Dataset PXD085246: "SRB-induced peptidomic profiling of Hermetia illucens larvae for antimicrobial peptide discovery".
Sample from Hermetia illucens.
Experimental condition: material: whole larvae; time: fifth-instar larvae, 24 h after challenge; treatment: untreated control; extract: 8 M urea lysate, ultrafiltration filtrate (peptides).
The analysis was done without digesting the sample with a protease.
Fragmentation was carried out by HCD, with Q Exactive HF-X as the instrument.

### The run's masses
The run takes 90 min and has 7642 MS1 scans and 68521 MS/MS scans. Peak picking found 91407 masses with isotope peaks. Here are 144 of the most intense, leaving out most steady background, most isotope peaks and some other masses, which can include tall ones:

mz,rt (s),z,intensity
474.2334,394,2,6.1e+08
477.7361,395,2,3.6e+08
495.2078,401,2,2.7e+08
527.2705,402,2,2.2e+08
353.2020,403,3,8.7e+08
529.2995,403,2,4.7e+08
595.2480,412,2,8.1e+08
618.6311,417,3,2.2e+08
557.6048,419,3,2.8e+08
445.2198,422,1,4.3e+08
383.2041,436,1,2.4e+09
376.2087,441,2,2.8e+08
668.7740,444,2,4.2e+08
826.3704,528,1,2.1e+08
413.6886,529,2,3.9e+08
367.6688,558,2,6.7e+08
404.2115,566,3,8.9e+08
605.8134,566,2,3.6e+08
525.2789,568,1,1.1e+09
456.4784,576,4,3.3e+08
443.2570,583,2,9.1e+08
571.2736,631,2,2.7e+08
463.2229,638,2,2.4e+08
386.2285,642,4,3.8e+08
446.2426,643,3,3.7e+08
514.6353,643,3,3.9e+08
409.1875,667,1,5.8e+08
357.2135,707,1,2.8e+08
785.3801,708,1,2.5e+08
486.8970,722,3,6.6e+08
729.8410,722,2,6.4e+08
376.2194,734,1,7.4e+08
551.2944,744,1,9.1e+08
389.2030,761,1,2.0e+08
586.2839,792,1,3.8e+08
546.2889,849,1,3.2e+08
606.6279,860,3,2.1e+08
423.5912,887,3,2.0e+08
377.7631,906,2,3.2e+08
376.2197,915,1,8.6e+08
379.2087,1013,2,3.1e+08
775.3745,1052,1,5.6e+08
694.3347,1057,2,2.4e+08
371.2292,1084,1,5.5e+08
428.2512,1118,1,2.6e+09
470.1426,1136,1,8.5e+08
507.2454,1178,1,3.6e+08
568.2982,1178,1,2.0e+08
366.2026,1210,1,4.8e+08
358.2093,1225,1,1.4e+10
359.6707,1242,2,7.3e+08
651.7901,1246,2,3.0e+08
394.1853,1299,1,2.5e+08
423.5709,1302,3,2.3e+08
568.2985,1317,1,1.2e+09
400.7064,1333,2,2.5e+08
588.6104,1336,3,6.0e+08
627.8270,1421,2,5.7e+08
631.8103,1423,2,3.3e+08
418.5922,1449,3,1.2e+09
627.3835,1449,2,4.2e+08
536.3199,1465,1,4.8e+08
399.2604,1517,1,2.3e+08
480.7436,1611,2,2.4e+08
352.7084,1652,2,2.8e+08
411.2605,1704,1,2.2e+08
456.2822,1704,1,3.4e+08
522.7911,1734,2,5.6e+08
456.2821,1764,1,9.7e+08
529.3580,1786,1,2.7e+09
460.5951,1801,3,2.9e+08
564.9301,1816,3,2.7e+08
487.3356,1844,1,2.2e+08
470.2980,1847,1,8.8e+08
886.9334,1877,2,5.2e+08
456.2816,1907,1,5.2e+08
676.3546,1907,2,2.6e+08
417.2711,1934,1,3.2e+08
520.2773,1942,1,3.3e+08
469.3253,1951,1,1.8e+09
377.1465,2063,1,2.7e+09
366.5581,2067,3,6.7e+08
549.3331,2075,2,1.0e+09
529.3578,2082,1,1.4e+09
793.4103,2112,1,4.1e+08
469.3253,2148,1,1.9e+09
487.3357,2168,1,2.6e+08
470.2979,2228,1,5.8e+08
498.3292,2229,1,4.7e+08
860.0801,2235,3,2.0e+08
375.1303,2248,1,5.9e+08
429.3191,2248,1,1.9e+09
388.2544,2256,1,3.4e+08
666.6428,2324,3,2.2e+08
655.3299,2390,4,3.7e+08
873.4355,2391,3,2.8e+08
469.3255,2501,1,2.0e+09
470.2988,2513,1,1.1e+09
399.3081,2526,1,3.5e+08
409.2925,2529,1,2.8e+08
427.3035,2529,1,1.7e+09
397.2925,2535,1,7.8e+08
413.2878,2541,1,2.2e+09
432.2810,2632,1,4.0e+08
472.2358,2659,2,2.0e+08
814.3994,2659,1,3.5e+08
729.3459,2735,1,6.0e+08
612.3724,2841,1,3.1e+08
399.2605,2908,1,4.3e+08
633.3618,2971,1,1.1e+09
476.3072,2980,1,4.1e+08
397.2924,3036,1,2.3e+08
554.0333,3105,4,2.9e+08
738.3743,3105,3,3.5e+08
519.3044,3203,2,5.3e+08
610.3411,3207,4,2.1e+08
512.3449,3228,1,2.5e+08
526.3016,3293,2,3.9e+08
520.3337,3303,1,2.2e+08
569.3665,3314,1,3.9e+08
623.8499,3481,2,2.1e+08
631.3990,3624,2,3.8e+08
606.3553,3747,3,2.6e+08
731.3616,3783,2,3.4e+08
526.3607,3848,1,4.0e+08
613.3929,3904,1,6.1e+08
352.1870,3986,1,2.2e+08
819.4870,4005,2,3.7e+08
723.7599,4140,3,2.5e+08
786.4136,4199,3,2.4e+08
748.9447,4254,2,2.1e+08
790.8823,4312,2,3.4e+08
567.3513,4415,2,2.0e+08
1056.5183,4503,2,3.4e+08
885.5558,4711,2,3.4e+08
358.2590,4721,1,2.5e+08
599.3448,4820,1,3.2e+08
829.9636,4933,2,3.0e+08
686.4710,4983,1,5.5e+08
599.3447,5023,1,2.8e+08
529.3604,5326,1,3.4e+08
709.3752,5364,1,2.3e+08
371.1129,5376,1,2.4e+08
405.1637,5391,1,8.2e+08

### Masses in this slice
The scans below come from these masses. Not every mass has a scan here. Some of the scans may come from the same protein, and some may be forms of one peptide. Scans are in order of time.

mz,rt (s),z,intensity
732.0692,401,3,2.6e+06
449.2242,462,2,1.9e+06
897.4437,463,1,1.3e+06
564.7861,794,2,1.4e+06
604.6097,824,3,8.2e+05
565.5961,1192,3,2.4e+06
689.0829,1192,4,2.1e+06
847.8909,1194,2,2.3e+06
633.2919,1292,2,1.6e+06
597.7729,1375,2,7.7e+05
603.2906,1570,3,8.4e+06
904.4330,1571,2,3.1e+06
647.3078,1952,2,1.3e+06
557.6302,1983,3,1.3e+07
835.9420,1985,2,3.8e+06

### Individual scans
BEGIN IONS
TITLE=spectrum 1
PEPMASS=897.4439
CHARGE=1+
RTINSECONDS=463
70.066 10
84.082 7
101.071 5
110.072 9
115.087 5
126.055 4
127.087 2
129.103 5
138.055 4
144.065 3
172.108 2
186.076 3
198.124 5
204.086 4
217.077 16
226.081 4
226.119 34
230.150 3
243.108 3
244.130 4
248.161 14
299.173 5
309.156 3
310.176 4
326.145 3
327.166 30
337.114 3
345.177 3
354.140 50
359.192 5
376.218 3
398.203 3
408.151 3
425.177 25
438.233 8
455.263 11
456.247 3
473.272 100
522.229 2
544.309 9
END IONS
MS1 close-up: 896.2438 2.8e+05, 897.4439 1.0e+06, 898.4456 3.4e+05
Identified fragments: {"y4": 473.272, "b3": 354.140, "int. PQ": 226.119, "int. PQT": 327.166, "b4": 425.177, "y2": 248.161, "y4-H2O": 455.263, "P immonium": 70.066, "y5": 544.309, "K-NH3 immonium": 84.082, "y1-H2O": 129.103, "int. PQ-CO": 198.124, "Q immonium": 101.071, "b2": 226.081, "y2-H2O": 230.150, "int. PQT-H2O": 309.156, "int. NQ": 243.108, "a3": 326.145, "y4-NH3": 456.247, "b4-NH3": 408.151, "y3": 376.218, "int. APQT": 398.203, "b5": 522.229}
Possible peptides:
1. [Gln->pyro-Glu]-QNQAPQTK: 99%
Source protein: Uncharacterized protein (HERILL_LOCUS10954, A0A7R8UWC1)

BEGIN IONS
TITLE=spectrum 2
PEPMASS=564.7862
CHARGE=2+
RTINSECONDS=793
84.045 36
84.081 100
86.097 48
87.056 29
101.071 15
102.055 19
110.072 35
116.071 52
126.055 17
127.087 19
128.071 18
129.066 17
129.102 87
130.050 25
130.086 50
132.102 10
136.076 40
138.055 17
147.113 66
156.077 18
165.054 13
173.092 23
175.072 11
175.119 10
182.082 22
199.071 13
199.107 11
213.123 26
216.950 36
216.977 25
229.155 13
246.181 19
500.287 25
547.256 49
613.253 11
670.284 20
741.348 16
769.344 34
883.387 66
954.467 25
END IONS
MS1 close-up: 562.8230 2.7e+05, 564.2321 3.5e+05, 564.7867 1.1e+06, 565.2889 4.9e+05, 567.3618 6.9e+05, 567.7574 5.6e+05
Identified fragments: {"K-NH3 immonium": 84.081, "y1-H2O": 129.102, "b8": 883.387, "y1": 147.113, "y1-NH3": 130.086, "a1": 84.045, "b7": 769.344, "N immonium": 87.056, "b6": 670.284, "y2": 246.181, "E immonium": 102.055, "a7": 741.348, "Q immonium": 101.071, "y2-NH3": 229.155, "b5": 613.253}
Possible peptides:
1. [Gln->pyro-Glu]-QETRDGVNVK: 95%
Source protein: Uncharacterized protein (HERILL_LOCUS10954, A0A7R8UWC1)

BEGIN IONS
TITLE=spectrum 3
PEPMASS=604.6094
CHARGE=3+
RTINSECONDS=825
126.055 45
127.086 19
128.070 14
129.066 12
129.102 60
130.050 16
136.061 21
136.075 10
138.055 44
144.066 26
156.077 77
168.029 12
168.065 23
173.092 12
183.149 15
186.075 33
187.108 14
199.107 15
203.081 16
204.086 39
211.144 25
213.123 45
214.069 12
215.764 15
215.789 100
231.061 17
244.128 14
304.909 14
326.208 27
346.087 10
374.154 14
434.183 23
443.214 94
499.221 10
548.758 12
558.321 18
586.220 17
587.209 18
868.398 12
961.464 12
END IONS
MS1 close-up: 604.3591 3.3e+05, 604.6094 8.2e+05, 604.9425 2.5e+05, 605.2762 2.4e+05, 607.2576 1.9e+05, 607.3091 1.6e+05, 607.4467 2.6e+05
Identified fragments: {"y1": 156.077, "b2": 231.061, "y9^2": 548.758, "y7": 868.398, "y8^2": 499.221, "b3": 346.087}
Possible peptides:
1. DDDEKLVEEQNRNAH: 90%
Source protein: Uncharacterized protein (HERILL_LOCUS10954, A0A7R8UWC1)

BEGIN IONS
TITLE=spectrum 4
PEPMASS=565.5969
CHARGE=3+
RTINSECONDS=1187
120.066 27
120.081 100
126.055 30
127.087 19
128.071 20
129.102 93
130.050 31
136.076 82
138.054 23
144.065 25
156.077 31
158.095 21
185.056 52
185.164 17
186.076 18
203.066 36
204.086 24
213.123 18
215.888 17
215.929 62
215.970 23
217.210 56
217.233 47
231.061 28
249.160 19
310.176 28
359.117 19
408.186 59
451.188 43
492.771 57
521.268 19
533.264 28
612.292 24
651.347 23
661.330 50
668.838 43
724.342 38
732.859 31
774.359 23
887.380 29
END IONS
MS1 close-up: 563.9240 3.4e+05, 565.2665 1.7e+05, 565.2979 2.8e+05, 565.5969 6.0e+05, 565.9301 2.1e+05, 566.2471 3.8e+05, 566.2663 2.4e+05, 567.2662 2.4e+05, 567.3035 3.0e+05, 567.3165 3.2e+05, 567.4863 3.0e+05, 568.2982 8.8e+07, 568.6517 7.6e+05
Identified fragments: {"F immonium": 120.081, "y5": 661.330, "y11^2": 668.838, "y12-NH3^2": 724.342, "a2": 203.066, "y12^2": 732.859, "b8": 887.380, "y4": 533.264, "b2": 231.061, "y1": 120.066, "y10^2": 612.292, "b3": 359.117}
Possible peptides:
1. DDQIRDSGFQRQET: 99%
Source protein: Uncharacterized protein (HERILL_LOCUS10954, A0A7R8UWC1)

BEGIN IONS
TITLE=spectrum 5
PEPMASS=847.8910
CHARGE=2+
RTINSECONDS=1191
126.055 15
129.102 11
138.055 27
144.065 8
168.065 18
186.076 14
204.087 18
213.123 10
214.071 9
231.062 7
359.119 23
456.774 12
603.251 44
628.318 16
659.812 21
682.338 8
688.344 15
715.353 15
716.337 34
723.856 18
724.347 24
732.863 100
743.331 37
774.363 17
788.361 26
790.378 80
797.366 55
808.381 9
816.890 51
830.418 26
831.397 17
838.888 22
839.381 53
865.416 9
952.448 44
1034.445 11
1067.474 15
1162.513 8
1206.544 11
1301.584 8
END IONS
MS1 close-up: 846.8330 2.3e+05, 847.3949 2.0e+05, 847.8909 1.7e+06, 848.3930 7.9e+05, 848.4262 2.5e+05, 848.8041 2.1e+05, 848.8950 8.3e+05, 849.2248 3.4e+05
Same neutral mass as scan 4, in a different charge state and at about the same time. Shared peaks include that scan's b2, b3 and y12^2.
Identified fragments: {"y12^2": 732.863, "y13^2": 790.378, "precursor-NH3^2": 839.381, "y8": 952.448, "b6": 743.331, "b13^2": 788.361, "y12-NH3^2": 724.347, "b3": 359.119, "precursor-H2O^2": 838.888, "b11^2": 659.812, "y12-H2O^2": 723.856, "y9": 1067.474, "b9": 1034.445, "y10-NH3": 1206.544, "y7": 865.416, "b10": 1162.513, "b11-NH3": 1301.584, "b2": 231.062}
Possible peptides:
1. DDQIRDSGFQRQET: 99%
Source protein: Uncharacterized protein (HERILL_LOCUS10954, A0A7R8UWC1)

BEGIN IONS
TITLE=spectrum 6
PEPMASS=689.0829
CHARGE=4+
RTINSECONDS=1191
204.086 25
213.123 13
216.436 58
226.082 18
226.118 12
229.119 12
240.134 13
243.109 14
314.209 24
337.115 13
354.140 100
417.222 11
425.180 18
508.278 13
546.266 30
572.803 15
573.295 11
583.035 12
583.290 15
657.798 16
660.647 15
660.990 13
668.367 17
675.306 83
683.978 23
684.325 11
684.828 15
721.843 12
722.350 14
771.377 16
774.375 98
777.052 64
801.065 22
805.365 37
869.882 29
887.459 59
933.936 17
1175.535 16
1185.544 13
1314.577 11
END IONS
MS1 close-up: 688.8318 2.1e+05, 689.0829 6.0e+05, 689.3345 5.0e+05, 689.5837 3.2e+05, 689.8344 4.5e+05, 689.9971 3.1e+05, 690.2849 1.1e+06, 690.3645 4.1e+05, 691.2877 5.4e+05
Compared with scan 1, this peptide measures about 1855.87 Da heavier. The peaks in common include scan 1's b2, b3 and b4.
Identified fragments: {"b3": 354.140, "y6": 774.375, "y5": 675.306, "y20^3": 777.052, "y7": 887.459, "b15^2": 805.365, "y4": 546.266, "b16^2": 869.882, "b2": 226.082, "b4": 425.180, "b17^2": 933.936, "b18^3": 660.647, "precursor-NH3^4": 684.828, "y9^2": 572.803, "int. NQ": 243.109, "b3-NH3": 337.115, "y8^2": 508.278, "int. PQ": 226.118, "int. VE": 229.119, "y3": 417.222}
Possible peptides:
1. [Gln->pyro-Glu]-QNQAPQTKSRAADDDEKLVEEQNR: 90%
Source protein: Uncharacterized protein (HERILL_LOCUS10954, A0A7R8UWC1)

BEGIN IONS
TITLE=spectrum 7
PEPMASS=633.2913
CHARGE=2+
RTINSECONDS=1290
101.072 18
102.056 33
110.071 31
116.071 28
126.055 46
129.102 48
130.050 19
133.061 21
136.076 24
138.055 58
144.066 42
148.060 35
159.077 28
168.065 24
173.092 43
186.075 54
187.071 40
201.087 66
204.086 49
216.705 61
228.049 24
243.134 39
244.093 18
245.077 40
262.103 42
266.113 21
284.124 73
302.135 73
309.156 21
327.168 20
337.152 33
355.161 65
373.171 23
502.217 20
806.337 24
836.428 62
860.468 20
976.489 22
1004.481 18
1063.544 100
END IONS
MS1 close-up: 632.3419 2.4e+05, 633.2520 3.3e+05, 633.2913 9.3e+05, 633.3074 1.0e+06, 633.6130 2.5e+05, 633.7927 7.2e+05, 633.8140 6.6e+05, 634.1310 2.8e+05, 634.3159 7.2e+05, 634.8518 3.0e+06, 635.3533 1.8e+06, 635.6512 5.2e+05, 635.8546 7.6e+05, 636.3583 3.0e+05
Identified fragments: {"y7": 836.428, "y2": 262.103, "y2-NH3": 245.077, "b2": 187.071, "y1": 148.060, "E immonium": 102.056, "a2": 159.077, "b7": 806.337, "Y immonium": 136.076, "a9": 976.489, "y1-H2O": 130.050, "b9": 1004.481, "y2-H2O": 244.093, "Q immonium": 101.072}
Possible peptides:
1. ADDQGYRVVNE: 99%
Source protein: Uncharacterized protein (HERILL_LOCUS10954, A0A7R8UWC1)

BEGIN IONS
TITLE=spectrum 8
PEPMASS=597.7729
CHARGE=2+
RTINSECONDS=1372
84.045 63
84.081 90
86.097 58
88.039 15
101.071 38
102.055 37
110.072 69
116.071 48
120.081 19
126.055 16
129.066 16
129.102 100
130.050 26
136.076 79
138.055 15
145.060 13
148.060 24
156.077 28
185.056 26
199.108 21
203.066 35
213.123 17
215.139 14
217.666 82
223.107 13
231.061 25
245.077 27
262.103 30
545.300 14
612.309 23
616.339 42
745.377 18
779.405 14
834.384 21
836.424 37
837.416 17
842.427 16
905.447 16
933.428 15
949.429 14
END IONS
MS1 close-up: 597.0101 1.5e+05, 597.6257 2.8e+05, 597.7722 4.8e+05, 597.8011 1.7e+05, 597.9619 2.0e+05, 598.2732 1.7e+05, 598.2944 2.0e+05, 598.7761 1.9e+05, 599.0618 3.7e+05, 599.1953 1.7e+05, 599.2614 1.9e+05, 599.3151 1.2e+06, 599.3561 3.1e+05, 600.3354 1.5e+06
Against scan 7, the neutral mass is about 71.04 Da lighter. Recurring here: that scan's y1, y2 and y7.
Identified fragments: {"Y immonium": 136.076, "E-H2O immonium": 84.045, "y5": 616.339, "Q immonium": 101.071, "E immonium": 102.055, "y7": 836.424, "a2": 203.066, "y2": 262.103, "y2-NH3": 245.077, "y1-H2O": 130.050, "b2": 231.061, "y1": 148.060, "a1": 88.039, "y6": 779.405}
Possible peptides:
1. DDQGYRVVNE: 99%
Source protein: Uncharacterized protein (HERILL_LOCUS10954, A0A7R8UWC1)

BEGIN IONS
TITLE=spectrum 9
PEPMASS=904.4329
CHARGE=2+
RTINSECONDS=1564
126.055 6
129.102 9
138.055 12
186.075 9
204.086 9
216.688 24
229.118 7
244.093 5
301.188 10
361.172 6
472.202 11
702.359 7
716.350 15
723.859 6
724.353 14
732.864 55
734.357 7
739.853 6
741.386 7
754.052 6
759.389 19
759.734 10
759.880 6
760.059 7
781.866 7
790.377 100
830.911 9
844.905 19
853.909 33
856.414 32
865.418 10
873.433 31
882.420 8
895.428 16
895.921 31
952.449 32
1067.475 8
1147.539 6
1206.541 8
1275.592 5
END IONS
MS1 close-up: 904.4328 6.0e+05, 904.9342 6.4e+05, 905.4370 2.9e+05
Relative to scan 5, the neutral mass is about 113.08 Da heavier. Recurring here: that scan's y7, y8, y9, y12^2 and y13^2. Shifted by that mass, divided by the ion's charge: that scan's b3 to 472.202 (b4 here), b6 to 856.414 (b7 here), b9 to 1147.539 (b10 here), b10 to 1275.592 (b11 here), b11^2 to 716.350 (b12^2 here).
Identified fragments: {"y13^2": 790.377, "y12^2": 732.864, "y8": 952.449, "b7": 856.414, "precursor-NH3^2": 895.921, "b14^2": 844.905, "precursor-H2O^2": 895.428, "b12^2": 716.350, "b6-NH3": 724.353, "b4": 472.202, "y7": 865.418, "y10-NH3": 1206.541, "y9": 1067.475, "b2": 229.118, "y13-NH3^2": 781.866, "b6": 741.386, "y12-H2O^2": 723.859, "b10": 1147.539, "b11": 1275.592, "int. DQ": 244.093}
Possible peptides:
1. IDDQIRDSGFQRQET: 99%
Source protein: Uncharacterized protein (HERILL_LOCUS10954, A0A7R8UWC1)

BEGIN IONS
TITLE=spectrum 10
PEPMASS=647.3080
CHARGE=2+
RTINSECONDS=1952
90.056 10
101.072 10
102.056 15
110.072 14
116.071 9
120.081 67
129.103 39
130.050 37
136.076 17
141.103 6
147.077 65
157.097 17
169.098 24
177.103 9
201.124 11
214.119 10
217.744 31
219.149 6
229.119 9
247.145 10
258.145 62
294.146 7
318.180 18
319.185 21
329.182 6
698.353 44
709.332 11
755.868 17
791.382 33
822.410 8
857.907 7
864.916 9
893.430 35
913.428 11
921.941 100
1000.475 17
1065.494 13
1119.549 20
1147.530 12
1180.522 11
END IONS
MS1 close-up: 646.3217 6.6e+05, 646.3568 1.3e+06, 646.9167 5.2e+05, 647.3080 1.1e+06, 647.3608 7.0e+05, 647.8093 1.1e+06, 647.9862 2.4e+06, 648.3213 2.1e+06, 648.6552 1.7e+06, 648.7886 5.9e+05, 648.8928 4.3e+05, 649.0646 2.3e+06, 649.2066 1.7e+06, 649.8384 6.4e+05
Identified fragments: {"F immonium": 120.081, "y1": 147.077, "y1-NH3": 130.050, "a10": 1119.549, "b9": 1000.475, "y9": 1065.494, "b10": 1147.530, "y6": 709.332, "a2": 201.124, "y10": 1180.522, "Q immonium": 101.072, "b2": 229.119, "y7": 822.410, "y2": 294.146}
Possible peptides:
1. IDDQIRDSGFQ: 99%
Source protein: Uncharacterized protein (HERILL_LOCUS10954, A0A7R8UWC1)

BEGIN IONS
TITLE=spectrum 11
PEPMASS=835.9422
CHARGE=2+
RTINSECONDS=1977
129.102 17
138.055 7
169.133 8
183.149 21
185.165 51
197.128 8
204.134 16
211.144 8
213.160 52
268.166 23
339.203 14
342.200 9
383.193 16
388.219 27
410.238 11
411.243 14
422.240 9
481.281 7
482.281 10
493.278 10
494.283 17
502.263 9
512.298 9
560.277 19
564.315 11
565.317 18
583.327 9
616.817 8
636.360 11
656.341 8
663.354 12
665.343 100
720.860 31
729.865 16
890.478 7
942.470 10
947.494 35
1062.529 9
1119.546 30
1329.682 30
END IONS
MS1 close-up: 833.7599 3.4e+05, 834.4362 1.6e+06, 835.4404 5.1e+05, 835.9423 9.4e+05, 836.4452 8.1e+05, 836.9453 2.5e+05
Identified fragments: {"y13^2": 665.343, "b2": 213.160, "a2": 185.165, "y9": 947.494, "y14-H2O^2": 720.860, "y11": 1119.546, "y13": 1329.682, "y4": 388.219, "int. PIG": 268.166, "int. PI-CO": 183.149, "y11^2": 560.277, "y1-H2O": 129.102, "y14^2": 729.865, "y2": 204.134, "int. PIGD": 383.193, "b3": 342.200, "y10": 1062.529, "y5": 502.263, "int. PI": 211.144, "y13-H2O^2": 656.341, "y12^2": 616.817, "y8": 890.478}
Possible peptides:
1. LVEPIGDGPKYNPSGK: 99%
Source protein: Uncharacterized protein (HERILL_LOCUS10954, A0A7R8UWC1)

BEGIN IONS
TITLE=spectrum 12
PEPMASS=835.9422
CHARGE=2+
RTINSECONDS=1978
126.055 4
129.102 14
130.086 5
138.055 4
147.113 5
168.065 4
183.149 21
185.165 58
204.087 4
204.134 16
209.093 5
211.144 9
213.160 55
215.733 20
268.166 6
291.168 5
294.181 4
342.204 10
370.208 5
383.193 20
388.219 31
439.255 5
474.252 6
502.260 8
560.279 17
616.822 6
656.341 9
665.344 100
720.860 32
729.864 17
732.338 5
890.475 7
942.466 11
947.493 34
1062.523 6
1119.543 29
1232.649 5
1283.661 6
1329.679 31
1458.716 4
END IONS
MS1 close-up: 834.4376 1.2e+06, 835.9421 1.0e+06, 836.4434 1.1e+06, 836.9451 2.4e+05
Same precursor as scan 11 and at about the same time. Recurring here: scan 11's y9, y10, y11, y11^2, y12^2, y13, y13^2 and y14^2.
Identified fragments: {"y13^2": 665.344, "a2": 185.165, "b2": 213.160, "y9": 947.493, "y14-H2O^2": 720.860, "y13": 1329.679, "y4": 388.219, "y11": 1119.543, "int. PI-CO": 183.149, "int. PIGD": 383.193, "y11^2": 560.279, "y14^2": 729.864, "y2": 204.134, "y1-H2O": 129.102, "b3": 342.204, "int. PI": 211.144, "y13-H2O^2": 656.341, "y5": 502.260, "y8": 890.475, "int. PIG": 268.166, "b12": 1283.661, "y9^2": 474.252, "y10": 1062.523, "y12^2": 616.822, "y1": 147.113, "y3": 291.168, "b4": 439.255, "y4-H2O": 370.208, "y1-NH3": 130.086, "y14": 1458.716}
Possible peptides:
1. LVEPIGDGPKYNPSGK: 99%
Source protein: Uncharacterized protein (HERILL_LOCUS10954, A0A7R8UWC1)

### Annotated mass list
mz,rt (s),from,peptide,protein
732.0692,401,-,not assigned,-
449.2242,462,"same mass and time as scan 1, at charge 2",[Gln->pyro-Glu]-QNQAPQTK,Uncharacterized protein (A0A7R8UWC1)
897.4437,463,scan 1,[Gln->pyro-Glu]-QNQAPQTK,Uncharacterized protein (A0A7R8UWC1)
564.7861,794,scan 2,[Gln->pyro-Glu]-QETRDGVNVK,Uncharacterized protein (A0A7R8UWC1)
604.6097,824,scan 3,DDDEKLVEEQNRNAH,Uncharacterized protein (A0A7R8UWC1)
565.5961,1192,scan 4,DDQIRDSGFQRQET,Uncharacterized protein (A0A7R8UWC1)
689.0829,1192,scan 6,[Gln->pyro-Glu]-QNQAPQTKSRAADDDEKLVEEQNR,Uncharacterized protein (A0A7R8UWC1)
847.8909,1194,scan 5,DDQIRDSGFQRQET,Uncharacterized protein (A0A7R8UWC1)
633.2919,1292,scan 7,ADDQGYRVVNE,Uncharacterized protein (A0A7R8UWC1)
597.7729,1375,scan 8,DDQGYRVVNE,Uncharacterized protein (A0A7R8UWC1)
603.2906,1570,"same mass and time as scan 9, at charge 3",IDDQIRDSGFQRQET,Uncharacterized protein (A0A7R8UWC1)
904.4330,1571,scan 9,IDDQIRDSGFQRQET,Uncharacterized protein (A0A7R8UWC1)
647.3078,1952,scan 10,IDDQIRDSGFQ,Uncharacterized protein (A0A7R8UWC1)
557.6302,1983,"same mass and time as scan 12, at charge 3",LVEPIGDGPKYNPSGK,Uncharacterized protein (A0A7R8UWC1)
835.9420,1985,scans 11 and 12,LVEPIGDGPKYNPSGK,Uncharacterized protein (A0A7R8UWC1)

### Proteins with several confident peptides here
- Scans 1, 2, 3, 4, 5, 6, 7, 8, 9, 10, 11 and 12: 10 peptides of Uncharacterized protein (HERILL_LOCUS10954, A0A7R8UWC1). These scans cover residues 20-46, 53-74 and 92-118 of its 147 residues.